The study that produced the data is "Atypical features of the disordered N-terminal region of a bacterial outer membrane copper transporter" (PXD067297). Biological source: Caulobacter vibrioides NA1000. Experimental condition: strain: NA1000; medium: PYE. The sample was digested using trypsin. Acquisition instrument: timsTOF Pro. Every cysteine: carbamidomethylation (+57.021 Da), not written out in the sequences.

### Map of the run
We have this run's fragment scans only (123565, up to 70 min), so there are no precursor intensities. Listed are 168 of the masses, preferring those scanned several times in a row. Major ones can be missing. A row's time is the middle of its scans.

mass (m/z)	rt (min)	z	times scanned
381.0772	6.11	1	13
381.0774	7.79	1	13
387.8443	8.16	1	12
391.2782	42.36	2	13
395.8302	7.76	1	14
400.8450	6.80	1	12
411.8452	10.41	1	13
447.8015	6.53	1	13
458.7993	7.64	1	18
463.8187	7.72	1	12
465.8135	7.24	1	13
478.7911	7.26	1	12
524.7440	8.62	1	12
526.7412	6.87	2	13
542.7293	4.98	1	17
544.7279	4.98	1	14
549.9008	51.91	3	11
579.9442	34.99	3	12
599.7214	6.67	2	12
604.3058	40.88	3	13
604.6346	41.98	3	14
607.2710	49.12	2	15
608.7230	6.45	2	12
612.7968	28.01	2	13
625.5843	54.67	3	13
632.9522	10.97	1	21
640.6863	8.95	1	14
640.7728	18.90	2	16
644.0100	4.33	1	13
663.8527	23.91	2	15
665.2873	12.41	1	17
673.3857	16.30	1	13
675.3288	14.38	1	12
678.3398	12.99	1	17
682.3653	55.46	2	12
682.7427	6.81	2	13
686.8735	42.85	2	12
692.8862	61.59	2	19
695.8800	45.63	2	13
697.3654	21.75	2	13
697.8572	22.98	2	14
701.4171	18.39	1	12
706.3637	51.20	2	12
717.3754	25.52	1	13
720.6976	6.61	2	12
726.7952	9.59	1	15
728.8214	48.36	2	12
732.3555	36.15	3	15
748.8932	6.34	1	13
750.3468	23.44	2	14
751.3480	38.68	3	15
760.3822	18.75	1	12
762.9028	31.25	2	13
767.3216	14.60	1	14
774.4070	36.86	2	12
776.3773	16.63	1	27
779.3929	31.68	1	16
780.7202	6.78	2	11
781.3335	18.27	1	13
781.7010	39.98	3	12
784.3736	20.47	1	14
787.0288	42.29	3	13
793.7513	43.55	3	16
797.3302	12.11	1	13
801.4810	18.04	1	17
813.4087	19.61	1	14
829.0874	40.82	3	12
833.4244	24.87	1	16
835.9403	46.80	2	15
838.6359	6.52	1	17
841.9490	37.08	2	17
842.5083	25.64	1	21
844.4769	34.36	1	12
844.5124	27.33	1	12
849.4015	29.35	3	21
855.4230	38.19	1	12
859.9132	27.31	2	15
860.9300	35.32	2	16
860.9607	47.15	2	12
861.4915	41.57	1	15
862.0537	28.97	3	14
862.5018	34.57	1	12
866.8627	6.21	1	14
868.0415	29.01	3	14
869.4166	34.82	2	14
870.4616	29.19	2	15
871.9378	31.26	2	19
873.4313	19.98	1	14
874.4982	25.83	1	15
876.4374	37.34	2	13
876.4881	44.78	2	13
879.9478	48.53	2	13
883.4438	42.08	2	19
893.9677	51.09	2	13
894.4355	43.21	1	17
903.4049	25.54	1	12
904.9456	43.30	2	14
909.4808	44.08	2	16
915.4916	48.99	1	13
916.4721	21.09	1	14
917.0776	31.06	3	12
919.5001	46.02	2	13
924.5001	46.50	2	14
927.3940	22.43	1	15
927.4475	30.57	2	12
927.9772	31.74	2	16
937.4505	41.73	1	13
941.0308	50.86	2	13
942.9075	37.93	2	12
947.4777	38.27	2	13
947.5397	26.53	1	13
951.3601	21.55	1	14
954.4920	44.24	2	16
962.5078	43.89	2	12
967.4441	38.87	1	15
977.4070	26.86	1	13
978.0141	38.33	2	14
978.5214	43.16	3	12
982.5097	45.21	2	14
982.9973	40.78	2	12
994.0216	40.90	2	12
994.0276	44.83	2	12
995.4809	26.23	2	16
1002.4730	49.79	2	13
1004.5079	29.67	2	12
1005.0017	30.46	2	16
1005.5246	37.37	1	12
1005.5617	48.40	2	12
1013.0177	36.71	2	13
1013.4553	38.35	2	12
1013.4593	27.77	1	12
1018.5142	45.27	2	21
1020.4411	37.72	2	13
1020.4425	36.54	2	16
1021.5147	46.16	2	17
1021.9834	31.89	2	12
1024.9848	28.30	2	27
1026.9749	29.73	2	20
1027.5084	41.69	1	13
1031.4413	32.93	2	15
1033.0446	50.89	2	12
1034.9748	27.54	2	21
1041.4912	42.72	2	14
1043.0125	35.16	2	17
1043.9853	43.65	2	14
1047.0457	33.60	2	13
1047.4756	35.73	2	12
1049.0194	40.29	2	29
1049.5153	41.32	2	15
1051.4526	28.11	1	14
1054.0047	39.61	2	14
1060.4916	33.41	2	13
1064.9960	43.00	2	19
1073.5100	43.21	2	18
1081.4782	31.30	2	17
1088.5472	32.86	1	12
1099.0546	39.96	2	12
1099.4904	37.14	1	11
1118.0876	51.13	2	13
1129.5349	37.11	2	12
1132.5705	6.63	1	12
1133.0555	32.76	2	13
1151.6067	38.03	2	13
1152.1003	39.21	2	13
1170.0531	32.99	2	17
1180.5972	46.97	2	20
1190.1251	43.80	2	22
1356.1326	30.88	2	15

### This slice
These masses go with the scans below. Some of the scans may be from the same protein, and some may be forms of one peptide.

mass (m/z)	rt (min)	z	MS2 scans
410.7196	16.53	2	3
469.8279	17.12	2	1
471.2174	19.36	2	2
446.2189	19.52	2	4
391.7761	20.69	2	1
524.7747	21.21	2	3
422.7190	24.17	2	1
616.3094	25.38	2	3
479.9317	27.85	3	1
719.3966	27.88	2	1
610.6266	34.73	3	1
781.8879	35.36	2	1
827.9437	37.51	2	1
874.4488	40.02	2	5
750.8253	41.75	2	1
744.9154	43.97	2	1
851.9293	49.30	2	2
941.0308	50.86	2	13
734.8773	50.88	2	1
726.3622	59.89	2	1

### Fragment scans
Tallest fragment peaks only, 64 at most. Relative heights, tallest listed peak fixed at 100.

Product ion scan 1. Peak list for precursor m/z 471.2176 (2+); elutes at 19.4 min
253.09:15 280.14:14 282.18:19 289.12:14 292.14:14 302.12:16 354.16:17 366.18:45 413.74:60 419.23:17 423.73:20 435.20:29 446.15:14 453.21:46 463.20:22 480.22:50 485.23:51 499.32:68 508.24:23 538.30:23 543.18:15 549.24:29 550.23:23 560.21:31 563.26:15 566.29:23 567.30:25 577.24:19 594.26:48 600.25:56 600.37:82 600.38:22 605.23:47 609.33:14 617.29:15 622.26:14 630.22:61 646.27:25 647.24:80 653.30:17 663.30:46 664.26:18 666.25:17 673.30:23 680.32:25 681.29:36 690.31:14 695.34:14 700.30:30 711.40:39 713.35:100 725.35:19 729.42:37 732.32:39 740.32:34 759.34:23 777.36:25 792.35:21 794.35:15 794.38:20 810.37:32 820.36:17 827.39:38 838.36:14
What each peak is:
485.23	y_4
600.25	y_5 +D
713.35	y_6 +L
827.39	y_7 +N
594.26	b_5
681.29	b_6 +S
794.38	b_7 +L
695.34	y_6-H2O
810.37	y_7-NH3
577.24	b_5-NH3
289.12	b_5-NH3++
664.26	b_6-NH3
777.36	b_7-NH3
366.18	LDH internal
453.21	LDHS internal
480.22	NLDH internal
Peptide candidates:
* NNLDHSLE (confident)

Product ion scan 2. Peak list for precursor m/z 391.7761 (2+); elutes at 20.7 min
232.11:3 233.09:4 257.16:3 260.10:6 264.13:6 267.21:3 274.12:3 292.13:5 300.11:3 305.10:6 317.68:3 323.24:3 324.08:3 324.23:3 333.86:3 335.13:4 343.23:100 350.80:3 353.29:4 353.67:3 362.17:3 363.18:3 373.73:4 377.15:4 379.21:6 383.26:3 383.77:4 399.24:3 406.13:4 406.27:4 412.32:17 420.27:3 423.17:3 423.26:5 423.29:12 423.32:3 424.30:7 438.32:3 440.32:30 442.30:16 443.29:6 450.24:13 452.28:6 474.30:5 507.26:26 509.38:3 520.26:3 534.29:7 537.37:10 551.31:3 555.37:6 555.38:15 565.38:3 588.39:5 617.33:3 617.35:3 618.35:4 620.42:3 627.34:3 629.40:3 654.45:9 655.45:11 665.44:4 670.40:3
What each peak is:
343.23	y_3 +PVK
442.30	y_4 +V
555.38	y_5 +L
654.45	y_6 +V
440.32	b_4
537.37	b_5 +P
323.24	b_3-H2O
324.23	b_3-NH3
423.29	b_4-NH3
412.32	a_4
383.26	prec-NH3++
Peptide candidates:
* KVLVPVK (confident)
Probable second peptide in the scan: NYGAFGR (2+), giving b_3 335.13, y_3 379.21, y_4 450.24, y_5 507.26

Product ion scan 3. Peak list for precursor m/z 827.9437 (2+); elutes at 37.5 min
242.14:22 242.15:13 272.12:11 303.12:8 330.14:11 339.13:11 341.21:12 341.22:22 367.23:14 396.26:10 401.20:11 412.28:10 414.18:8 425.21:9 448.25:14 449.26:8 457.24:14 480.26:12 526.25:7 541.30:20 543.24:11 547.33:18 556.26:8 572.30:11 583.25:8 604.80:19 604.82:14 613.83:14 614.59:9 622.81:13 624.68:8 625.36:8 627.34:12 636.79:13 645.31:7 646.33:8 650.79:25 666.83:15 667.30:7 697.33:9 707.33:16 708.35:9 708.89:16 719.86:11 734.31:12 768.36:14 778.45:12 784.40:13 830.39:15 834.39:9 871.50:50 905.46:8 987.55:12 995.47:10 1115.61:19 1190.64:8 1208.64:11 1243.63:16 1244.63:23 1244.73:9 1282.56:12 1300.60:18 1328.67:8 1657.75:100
What each peak is:
448.25	y_4
547.33	y_5 +V
871.50	y_8 +PNL
1243.63	y_11 +EEN
242.15	b_3 +AAV
341.22	b_4 +V
541.30	b_6 +AE
995.47	b_10
1244.63	y_11 isotope
Peptide candidates:
* AAVVAEENPNLVLMGK (confident)

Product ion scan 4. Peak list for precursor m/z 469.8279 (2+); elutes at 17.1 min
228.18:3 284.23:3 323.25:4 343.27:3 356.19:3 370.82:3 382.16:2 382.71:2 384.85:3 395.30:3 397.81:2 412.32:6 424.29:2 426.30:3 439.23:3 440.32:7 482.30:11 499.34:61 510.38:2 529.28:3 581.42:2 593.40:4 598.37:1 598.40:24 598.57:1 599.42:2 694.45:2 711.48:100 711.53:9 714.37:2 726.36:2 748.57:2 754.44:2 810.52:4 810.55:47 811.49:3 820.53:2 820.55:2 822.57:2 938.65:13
Against scan 2, this peptide measures about 156.10 Da heavier. The peaks in common include that scan's b_4. Shifted by that mass: that scan's y_3 to 499.34 (y_4 here), y_4 to 598.40 (y_5 here), y_5 to 711.48 (y_6 here), y_6 to 810.55 (y_7 here).
What each peak is:
499.34	y_4
598.40	y_5 +V
711.48	y_6 +L
810.55	y_7 +V
228.18	b_2 +KV
440.32	b_4 +LV
482.30	y_4-NH3
694.45	y_6-NH3
323.25	b_3-H2O
412.32	a_4
938.65	prec
424.29	VPVK internal
Peptide candidates:
* KVLVPVKR (confident)

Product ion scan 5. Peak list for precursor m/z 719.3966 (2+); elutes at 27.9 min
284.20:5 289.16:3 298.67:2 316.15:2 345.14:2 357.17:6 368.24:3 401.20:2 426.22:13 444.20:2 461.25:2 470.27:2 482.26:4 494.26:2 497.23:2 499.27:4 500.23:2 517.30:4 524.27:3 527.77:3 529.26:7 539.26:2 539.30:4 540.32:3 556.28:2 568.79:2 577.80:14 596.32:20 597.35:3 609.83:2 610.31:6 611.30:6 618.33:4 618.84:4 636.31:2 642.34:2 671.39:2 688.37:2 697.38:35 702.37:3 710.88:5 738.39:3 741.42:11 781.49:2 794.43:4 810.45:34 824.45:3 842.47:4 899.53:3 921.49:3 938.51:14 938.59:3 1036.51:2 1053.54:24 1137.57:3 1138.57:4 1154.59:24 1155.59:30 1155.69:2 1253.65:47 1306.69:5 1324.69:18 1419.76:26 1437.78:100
What each peak is:
289.16	y_2 +NR
426.22	y_3 +H
539.30	y_4 +L
596.32	y_5 +G
697.38	y_6 +T
810.45	y_7 +L
938.51	y_8 +Q
1053.54	y_9 +D
1154.59	y_10 +T
577.80	y_10++
1253.65	y_11 +V
1324.69	y_12 +A
284.20	b_3 +LAV
741.42	b_7
921.49	y_8-NH3
461.25	y_8-NH3++
1036.51	y_9-NH3
568.79	y_10-H2O++
618.33	y_11-H2O++
1306.69	y_12-H2O
482.26	b_5-H2O
611.30	b_6-NH3
824.45	b_8-H2O
710.88	prec-NH3++
1437.78	prec
345.14	TDQ internal
357.17	DQL internal
1155.59	y_10 isotope
Peptide candidates:
* LAVTDQLTGLHNR (confident)

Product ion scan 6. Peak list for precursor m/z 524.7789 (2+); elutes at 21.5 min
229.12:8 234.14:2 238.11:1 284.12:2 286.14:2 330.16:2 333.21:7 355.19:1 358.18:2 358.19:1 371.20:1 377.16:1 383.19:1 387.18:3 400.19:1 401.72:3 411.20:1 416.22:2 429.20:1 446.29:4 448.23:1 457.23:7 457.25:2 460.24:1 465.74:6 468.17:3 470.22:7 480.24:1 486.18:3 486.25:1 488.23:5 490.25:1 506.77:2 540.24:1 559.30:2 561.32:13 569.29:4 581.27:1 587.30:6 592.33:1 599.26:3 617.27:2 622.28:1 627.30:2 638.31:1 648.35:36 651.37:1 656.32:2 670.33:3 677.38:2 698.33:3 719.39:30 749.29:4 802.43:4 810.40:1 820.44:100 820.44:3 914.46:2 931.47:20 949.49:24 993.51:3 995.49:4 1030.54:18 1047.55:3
What each peak is:
234.14	y_2 +SK
333.21	y_3 +V
446.29	y_4 +L
561.32	y_5 +D
648.35	y_6 +S
719.39	y_7 +A
820.44	y_8 +T
949.49	y_9 +E
229.12	b_2 +VE
330.16	b_3 +T
488.23	b_5 +AS
802.43	y_8-H2O
401.72	y_8-H2O++
931.47	y_9-H2O
383.19	b_4-H2O
470.22	b_5-H2O
698.33	b_7-H2O
460.24	a_5
387.18	ASDL internal
Peptide candidates:
* VETASDLVSK (confident)

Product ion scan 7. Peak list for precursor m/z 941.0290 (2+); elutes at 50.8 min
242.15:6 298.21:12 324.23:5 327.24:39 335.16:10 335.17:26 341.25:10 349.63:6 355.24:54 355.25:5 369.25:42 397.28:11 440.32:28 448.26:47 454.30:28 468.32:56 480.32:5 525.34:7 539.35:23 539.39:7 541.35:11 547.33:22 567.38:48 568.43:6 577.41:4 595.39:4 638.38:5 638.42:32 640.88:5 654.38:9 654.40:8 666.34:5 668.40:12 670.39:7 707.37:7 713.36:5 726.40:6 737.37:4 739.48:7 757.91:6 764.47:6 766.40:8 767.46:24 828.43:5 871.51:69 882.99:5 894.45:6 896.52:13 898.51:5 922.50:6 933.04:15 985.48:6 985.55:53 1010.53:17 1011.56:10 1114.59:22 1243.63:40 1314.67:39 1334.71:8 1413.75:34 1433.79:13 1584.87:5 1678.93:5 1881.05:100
Relative to scan 3, the neutral mass is about 226.17 Da heavier. The peaks in common include that scan's y_4, y_5, y_8 and y_11. Shifted by that mass: scan 3's b_3 to 468.32 (b_5 here), b_4 to 567.38 (b_6 here), b_6 to 767.46 (b_8 here).
What each peak is:
335.17	y_3 +MGK
448.26	y_4 +L
547.33	y_5 +V
871.51	y_8 +PNL
985.55	y_9 +N
1114.59	y_10 +E
1243.63	y_11 +E
1314.67	y_12 +A
1413.75	y_13 +V
707.37	y_13++
298.21	b_3 +LLA
369.25	b_4 +A
468.32	b_5 +V
567.38	b_6 +V
638.42	b_7 +A
767.46	b_8 +E
896.52	b_9 +E
1010.53	b_10 +N
1334.71	b_13 +PNL
1433.79	b_14 +V
440.32	a_5
539.39	a_6
1881.05	prec
242.15	AAV internal
Peptide candidates:
* LLAAVVAEENPNLVLMGK (confident)

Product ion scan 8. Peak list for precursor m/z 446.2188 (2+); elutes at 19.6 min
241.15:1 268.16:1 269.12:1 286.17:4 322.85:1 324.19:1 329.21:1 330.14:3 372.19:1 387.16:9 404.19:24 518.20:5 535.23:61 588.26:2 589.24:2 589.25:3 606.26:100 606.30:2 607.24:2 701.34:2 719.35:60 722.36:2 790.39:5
What each peak is:
404.19	y_4
535.23	y_5 +M
606.26	y_6 +A
719.35	y_7 +L
790.39	y_8 +A
286.17	b_3 +TAL
330.14	y_3-NH3
387.16	y_4-NH3
518.20	y_5-NH3
589.24	y_6-NH3
701.34	y_7-H2O
268.16	b_3-H2O
Peptide candidates:
* TALAMGGDR (confident)

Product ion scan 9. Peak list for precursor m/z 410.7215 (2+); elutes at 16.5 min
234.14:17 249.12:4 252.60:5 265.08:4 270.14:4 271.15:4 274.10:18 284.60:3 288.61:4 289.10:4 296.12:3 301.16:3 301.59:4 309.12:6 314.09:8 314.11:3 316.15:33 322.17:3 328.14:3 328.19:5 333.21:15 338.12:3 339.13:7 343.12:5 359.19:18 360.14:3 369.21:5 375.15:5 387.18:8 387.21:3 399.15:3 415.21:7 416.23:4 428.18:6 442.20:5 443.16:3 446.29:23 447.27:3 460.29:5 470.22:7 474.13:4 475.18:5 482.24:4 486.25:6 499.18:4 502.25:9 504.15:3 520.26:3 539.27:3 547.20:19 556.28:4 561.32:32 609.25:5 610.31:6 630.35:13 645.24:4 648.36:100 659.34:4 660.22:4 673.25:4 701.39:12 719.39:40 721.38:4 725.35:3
Compared with scan 6, the neutral mass is about 228.11 Da lighter. Shared peaks include scan 6's y_2, y_3, y_4, y_5, y_6 and y_7.
What each peak is:
234.14	y_2 +SK
333.21	y_3 +V
446.29	y_4 +L
561.32	y_5 +D
648.36	y_6 +S
719.39	y_7 +A
375.15	b_4
630.35	y_6-H2O
701.39	y_7-H2O
470.22	b_5-H2O
274.10	ASD internal
316.15	SDL internal
387.18	ASDL internal
415.21	SDLV internal
Peptide candidates:
* TASDLVSK (confident)

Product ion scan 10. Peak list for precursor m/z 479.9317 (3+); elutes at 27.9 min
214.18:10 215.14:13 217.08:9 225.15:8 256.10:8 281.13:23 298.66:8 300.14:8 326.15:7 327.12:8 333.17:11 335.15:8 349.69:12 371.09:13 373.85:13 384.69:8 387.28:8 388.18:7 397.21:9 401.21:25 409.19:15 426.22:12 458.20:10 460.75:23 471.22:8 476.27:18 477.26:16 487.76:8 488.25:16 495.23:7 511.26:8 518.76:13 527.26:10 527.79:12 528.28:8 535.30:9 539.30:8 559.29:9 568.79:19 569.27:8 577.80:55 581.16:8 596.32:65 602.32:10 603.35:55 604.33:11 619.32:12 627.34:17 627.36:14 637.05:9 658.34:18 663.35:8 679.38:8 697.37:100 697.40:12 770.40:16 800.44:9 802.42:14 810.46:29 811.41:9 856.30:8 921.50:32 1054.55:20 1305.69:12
The same neutral mass as scan 5, in a different charge state and at about the same time. Recurring here: that scan's y_3, y_4, y_5, y_6, y_7 and y_10++.
What each peak is:
426.22	y_3 +HNR
539.30	y_4 +L
596.32	y_5 +G
298.66	y_5++
697.37	y_6 +T
810.46	y_7 +L
577.80	y_10++ +TDQ
627.34	y_11++ +V
409.19	y_3-NH3
397.21	y_7-NH3++
921.50	y_8-NH3
518.76	y_9-NH3++
568.79	y_10-H2O++
Peptide candidates:
* LAVTDQLTGLHNR (confident)

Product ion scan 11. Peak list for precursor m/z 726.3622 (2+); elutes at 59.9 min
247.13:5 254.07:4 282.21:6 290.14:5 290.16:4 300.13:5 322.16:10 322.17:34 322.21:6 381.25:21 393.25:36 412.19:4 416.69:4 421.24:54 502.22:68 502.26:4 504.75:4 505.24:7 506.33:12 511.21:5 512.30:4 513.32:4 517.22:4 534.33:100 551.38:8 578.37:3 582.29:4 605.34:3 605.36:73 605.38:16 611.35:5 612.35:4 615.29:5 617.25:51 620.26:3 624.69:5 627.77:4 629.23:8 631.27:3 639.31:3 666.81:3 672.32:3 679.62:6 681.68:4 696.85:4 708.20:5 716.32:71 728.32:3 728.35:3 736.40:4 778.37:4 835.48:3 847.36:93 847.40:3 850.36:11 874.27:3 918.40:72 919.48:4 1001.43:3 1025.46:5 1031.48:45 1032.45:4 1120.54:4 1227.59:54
What each peak is:
290.14	y_2 +DR
502.22	y_4 +PD
617.25	y_5 +D
716.32	y_6 +V
847.36	y_7 +M
918.40	y_8 +A
1031.48	y_9 +L
1227.59	y_11 +PV
322.17	b_3 +[Gln->pyro-Glu]-QLP
421.24	b_4 +V
534.33	b_5 +L
605.36	b_6 +A
736.40	b_7 +M
835.48	b_8 +V
393.25	a_4
506.33	a_5
381.25	PVLA internal
611.35	PVLAMV internal
Peptide candidates:
* [Gln->pyro-Glu]-QLPVLAMVDPDDR (confident)

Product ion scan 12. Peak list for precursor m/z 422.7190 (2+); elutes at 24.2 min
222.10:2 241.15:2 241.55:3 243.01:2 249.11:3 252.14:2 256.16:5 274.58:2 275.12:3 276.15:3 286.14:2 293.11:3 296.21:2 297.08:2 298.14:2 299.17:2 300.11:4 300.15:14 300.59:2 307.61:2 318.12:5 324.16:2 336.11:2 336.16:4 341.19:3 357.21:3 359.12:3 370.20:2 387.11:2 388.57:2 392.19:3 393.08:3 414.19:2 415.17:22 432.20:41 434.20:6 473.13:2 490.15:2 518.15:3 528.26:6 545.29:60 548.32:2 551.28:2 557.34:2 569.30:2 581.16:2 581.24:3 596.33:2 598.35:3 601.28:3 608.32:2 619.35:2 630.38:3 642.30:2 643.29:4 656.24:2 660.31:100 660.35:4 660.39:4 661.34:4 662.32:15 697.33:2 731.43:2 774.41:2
What each peak is:
432.20	y_3 +PCR
545.29	y_4 +L
660.31	y_5 +D
300.15	b_3 +AID
318.12	y_2-NH3
414.19	y_3-H2O
415.17	y_3-NH3
528.26	y_4-NH3
642.30	y_5-H2O
643.29	y_5-NH3
Peptide candidates:
* AIDLPCR (fairly confident)

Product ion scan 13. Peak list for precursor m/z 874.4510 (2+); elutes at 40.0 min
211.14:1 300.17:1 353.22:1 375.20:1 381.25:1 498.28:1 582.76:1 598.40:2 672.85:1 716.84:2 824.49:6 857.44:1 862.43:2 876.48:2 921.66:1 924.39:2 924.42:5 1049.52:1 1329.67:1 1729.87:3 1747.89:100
What each peak is:
598.40	y_6
824.49	y_8 +PE
924.42	b_9
1747.89	prec
Peptide candidates:
* GVLITTDADPEPLAVAK plus a potassium ion in place of a proton (+37.956 Da), site not determined (tentative)

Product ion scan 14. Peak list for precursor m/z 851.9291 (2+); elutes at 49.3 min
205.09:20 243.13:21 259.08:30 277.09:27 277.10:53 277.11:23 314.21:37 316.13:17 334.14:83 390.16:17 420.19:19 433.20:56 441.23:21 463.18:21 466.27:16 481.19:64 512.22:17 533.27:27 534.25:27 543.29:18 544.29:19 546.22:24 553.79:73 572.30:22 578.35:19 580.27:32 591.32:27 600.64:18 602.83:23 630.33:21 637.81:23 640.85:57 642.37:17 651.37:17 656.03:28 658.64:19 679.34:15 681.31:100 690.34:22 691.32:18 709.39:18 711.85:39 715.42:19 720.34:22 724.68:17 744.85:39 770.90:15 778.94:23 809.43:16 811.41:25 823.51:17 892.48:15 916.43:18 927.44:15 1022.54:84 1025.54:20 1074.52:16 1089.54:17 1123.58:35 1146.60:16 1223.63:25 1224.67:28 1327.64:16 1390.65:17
What each peak is:
277.10	y_2 +EE
481.19	y_4 +GF
580.27	y_5 +V
681.31	y_6 +T
744.85	y_14++
314.21	b_3 +TLV
630.33	b_6 +ANM
1022.54	b_10
1123.58	b_11 +T
463.18	y_4-H2O
553.79	b_11-NH3++
602.83	b_12-H2O++
Peptide candidates:
* TLVANMVHGVTVGFEE (tentative)

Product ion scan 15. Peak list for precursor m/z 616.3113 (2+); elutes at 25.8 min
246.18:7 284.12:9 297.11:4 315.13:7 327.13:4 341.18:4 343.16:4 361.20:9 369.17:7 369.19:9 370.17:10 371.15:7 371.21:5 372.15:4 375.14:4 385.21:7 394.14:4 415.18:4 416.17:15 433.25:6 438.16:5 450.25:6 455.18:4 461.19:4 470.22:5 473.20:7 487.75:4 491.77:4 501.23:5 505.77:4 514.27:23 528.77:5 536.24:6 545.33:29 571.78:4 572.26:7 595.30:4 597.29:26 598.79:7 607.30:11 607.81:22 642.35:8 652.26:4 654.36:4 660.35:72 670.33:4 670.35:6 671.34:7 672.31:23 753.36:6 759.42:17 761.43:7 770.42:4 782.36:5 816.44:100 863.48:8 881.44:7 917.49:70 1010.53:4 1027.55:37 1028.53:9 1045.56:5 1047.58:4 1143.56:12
What each peak is:
246.18	y_2 +VK
361.20	y_3 +N[Deamidated]
545.33	y_5 +LA
660.35	y_6 +D
759.42	y_7 +V
816.44	y_8 +G
917.49	y_9 +T
1045.56	y_10 +Q
315.13	b_3 +ADQ
416.17	b_4 +T
473.20	b_5 +G
572.26	b_6 +V
642.35	y_6-H2O
371.21	y_7-H2O++
450.25	y_9-H2O++
1027.55	y_10-H2O
1028.53	y_10-NH3
514.27	y_10-H2O++
1143.56	y_11-NH3
571.78	y_11-H2O++
297.11	b_3-H2O
455.18	b_5-H2O
782.36	b_8-H2O
607.30	prec-H2O++
607.81	prec-NH3++
385.21	GVDL internal
415.18	DLAN[Deamidated] internal
Peptide candidates:
* ADQTGVDLAN[Deamidated]VK (confident)

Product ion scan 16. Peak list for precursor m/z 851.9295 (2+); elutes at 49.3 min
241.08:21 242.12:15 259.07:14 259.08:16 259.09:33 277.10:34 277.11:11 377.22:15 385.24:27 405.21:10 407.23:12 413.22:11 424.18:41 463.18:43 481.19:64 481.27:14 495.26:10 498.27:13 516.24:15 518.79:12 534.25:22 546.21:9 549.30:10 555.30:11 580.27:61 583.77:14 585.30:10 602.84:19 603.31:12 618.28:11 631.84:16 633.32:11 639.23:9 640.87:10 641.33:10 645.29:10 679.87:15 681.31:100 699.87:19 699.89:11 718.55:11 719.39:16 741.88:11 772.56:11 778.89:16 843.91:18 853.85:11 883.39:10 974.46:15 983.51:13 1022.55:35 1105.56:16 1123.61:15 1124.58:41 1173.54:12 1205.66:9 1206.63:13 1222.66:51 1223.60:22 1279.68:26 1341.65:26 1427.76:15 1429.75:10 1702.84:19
What each peak is:
277.10	y_2 +EE
424.18	y_3 +F
481.19	y_4 +G
580.27	y_5 +V
681.31	y_6 +T
974.46	y_9 +HGV
385.24	b_4
1022.55	b_10
1123.61	b_11 +T
1222.66	b_12 +V
1279.68	b_13 +G
259.09	y_2-H2O
463.18	y_4-H2O
481.27	b_5-H2O
1105.56	b_11-H2O
602.84	b_12-H2O++
631.84	b_13-NH3++
1702.84	prec
405.21	TVGF internal
Peptide candidates:
* TLVANMVHGVTVGFEE (fairly confident)

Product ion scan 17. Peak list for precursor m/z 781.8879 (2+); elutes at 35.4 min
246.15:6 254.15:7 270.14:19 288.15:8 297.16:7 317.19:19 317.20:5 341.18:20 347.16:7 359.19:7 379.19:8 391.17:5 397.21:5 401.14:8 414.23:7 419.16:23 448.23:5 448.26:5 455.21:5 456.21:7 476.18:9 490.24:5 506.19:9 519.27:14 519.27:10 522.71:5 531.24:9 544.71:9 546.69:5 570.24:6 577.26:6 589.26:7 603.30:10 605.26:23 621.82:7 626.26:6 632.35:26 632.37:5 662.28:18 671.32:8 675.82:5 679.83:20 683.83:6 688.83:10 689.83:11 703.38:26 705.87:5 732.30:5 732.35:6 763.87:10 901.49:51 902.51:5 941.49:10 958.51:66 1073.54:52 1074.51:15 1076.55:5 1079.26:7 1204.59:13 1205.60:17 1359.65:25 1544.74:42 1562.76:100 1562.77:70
What each peak is:
246.15	y_2 +AR
317.19	y_3 +A
448.23	y_4 +M
519.27	y_5 +A
632.35	y_6 +L
703.38	y_7 +A
901.49	y_9 +PT
958.51	y_10 +G
1073.54	y_11 +D
1204.59	y_12 +M
688.83	y_14++ +TA
732.35	y_15++ +S
288.15	b_3 +VST
359.19	b_4 +A
490.24	b_5 +M
605.26	b_6 +D
662.28	b_7 +G
941.49	y_10-NH3
1359.65	y_14-NH3
679.83	y_14-H2O++
270.14	b_3-H2O
341.18	b_4-H2O
577.26	a_6
1562.76	prec
391.17	STAM internal
419.16	TAMD internal
1205.60	y_12 isotope
Peptide candidates:
* VSTAMDGPTALAMAAR (confident)

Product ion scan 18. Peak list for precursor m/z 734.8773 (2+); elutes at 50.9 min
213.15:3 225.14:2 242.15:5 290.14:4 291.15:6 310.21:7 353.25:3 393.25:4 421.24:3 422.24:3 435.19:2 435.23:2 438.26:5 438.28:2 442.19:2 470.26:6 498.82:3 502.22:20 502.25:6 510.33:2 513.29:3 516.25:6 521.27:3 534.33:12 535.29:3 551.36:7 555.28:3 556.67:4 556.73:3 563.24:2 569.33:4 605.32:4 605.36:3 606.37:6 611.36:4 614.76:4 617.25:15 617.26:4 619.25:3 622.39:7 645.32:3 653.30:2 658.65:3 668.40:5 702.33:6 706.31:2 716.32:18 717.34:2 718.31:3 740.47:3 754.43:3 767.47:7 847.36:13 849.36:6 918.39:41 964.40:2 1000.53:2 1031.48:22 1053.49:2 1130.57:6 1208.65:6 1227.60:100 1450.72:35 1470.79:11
Compared with scan 11, the neutral mass is about 17.03 Da heavier. The peaks in common include scan 11's y_2, y_4, y_5, y_6, y_7, y_8, y_9 and y_11. Moved by the same mass: that scan's b_4 to 438.28, b_5 to 551.36, b_6 to 622.39.
What each peak is:
290.14	y_2 +DR
502.22	y_4 +PD
617.25	y_5 +D
716.32	y_6 +V
847.36	y_7 +M
918.39	y_8 +A
1031.48	y_9 +L
516.25	y_9++
1130.57	y_10 +V
1227.60	y_11 +P
242.15	b_2 +QL
438.28	b_4 +PV
551.36	b_5 +L
622.39	b_6 +A
421.24	b_4-NH3
534.33	b_5-NH3
605.36	b_6-NH3
310.21	LPV internal
611.36	PVLAMV internal
Peptide candidates:
* QLPVLAMVDPDDR (confident)

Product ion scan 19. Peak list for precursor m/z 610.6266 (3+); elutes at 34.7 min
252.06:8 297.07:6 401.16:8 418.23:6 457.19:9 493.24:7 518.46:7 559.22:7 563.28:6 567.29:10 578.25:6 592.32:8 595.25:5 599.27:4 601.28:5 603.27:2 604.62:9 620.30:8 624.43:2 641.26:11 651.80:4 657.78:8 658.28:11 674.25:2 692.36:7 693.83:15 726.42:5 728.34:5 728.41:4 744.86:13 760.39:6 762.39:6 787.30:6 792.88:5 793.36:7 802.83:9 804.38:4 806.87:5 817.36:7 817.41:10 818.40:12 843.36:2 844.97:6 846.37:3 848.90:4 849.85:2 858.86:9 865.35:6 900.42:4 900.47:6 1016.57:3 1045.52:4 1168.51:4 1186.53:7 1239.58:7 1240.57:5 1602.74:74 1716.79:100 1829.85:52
What each peak is:
760.39	y_6
817.41	y_7 +G
1045.52	y_9 +DI
1239.58	y_11 +GH
620.30	y_11++
693.83	y_12++ +F
1602.74	y_14 +DT
1716.79	y_15 +N
657.78	b_12++
792.88	y_14-H2O++
793.36	y_14-NH3++
1168.51	b_11-NH3
604.62	prec-H2O+++
457.19	FGHD internal
658.28	b_12++ isotope
Peptide candidates:
* INDTFGHDIGDEVLRE (confident)

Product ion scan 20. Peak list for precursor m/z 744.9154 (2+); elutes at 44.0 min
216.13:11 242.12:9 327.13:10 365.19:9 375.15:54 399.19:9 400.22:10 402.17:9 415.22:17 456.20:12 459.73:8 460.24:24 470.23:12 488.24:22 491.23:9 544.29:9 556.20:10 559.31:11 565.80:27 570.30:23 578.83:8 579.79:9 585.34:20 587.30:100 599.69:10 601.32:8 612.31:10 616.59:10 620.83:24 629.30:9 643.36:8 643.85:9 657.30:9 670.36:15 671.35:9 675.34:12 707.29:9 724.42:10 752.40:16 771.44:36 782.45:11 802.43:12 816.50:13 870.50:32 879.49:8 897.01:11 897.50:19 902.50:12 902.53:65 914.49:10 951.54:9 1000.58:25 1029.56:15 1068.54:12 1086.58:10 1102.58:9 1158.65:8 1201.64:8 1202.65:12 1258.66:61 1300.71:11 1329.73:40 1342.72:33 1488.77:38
What each peak is:
902.53	y_9
375.15	b_4
488.24	b_5 +L
587.30	b_6 +V
802.43	b_8 +SK
1029.56	b_10 +LN
565.80	b_11++ +T
1201.64	b_12 +A
601.32	b_12++
1258.66	b_13 +G
470.23	b_5-H2O
897.50	b_9-H2O
620.83	b_13-H2O++
670.36	b_14-H2O++
460.24	a_5
559.31	a_6
400.22	LNTA internal
415.22	SDLV internal
1202.65	b_12 isotope
Peptide candidates:
* TASDLVSKLNTAGVL (confident)

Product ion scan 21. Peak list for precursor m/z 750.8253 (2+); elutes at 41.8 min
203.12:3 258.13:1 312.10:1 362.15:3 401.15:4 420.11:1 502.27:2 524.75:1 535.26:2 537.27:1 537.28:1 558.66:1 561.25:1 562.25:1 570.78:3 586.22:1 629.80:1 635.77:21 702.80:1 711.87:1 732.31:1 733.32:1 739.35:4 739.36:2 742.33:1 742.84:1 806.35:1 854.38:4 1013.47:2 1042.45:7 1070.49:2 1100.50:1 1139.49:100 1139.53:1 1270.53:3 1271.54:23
What each peak is:
535.26	y_4
739.36	y_6 +GF
854.38	y_7 +D
1042.45	y_9 +GM
1139.49	y_10 +P
1270.53	y_11 +M
635.77	y_11++
561.25	y_10-H2O++
203.12	a_2
742.33	prec-NH3++
Peptide candidates:
* VMMPGMDGFTVCR (confident)

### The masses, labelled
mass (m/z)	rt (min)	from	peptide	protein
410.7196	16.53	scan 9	TASDLVSK	Electron transfer flavoprotein subunit beta (A0A0H3C4K0)
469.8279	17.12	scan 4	KVLVPVKR	Electron transfer flavoprotein subunit beta (A0A0H3C4K0)
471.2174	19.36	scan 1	NNLDHSLE	pleD
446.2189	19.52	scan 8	TALAMGGDR	Electron transfer flavoprotein subunit beta (A0A0H3C4K0)
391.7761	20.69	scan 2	KVLVPVK	Electron transfer flavoprotein subunit beta (A0A0H3C4K0)
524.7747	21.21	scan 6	VETASDLVSK	Electron transfer flavoprotein subunit beta (A0A0H3C4K0)
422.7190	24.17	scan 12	AIDLPCR	pleD
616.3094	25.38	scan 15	ADQTGVDLAN[Deamidated]VK	Electron transfer flavoprotein subunit beta (A0A0H3C4K0)
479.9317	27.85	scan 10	LAVTDQLTGLHNR	pleD
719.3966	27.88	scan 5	LAVTDQLTGLHNR	pleD
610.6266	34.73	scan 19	INDTFGHDIGDEVLRE	pleD
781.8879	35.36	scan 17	VSTAMDGPTALAMAAR	pleD
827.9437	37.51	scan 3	AAVVAEENPNLVLMGK	Electron transfer flavoprotein subunit beta (A0A0H3C4K0)
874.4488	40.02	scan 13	GVLITTDADPEPLAVAK plus a potassium ion in place of a proton (+37.956 Da), site not determined (only a guess)	Electron transfer flavoprotein subunit beta (A0A0H3C4K0), if the peptide is right
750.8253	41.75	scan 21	VMMPGMDGFTVCR	pleD
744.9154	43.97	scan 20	TASDLVSKLNTAGVL	Electron transfer flavoprotein subunit beta (A0A0H3C4K0)
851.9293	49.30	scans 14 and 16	TLVANMVHGVTVGFEE	rplF
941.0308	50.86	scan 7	LLAAVVAEENPNLVLMGK	Electron transfer flavoprotein subunit beta (A0A0H3C4K0)
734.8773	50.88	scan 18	QLPVLAMVDPDDR	pleD
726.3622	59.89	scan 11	[Gln->pyro-Glu]-QLPVLAMVDPDDR	pleD

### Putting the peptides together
- Scans 1, 5, 10, 11, 12, 17, 18, 19 and 21: 7 peptides of Response regulator PleD (pleD, B8GZM2). These scans cover residues 29-44, 54-66, 225-237, 280-300, 334-349 and 360-366 of its 454 residues.
- Scans 2, 3, 4, 6, 7, 8, 9, 15 and 20: 9 peptides of Electron transfer flavoprotein subunit beta (CCNA_00764, A0A0H3C4K0). These scans cover residues 2-9, 21-32, 74-82, 100-117 and 232-248 of its 248 residues. Scan 13 may belong here too.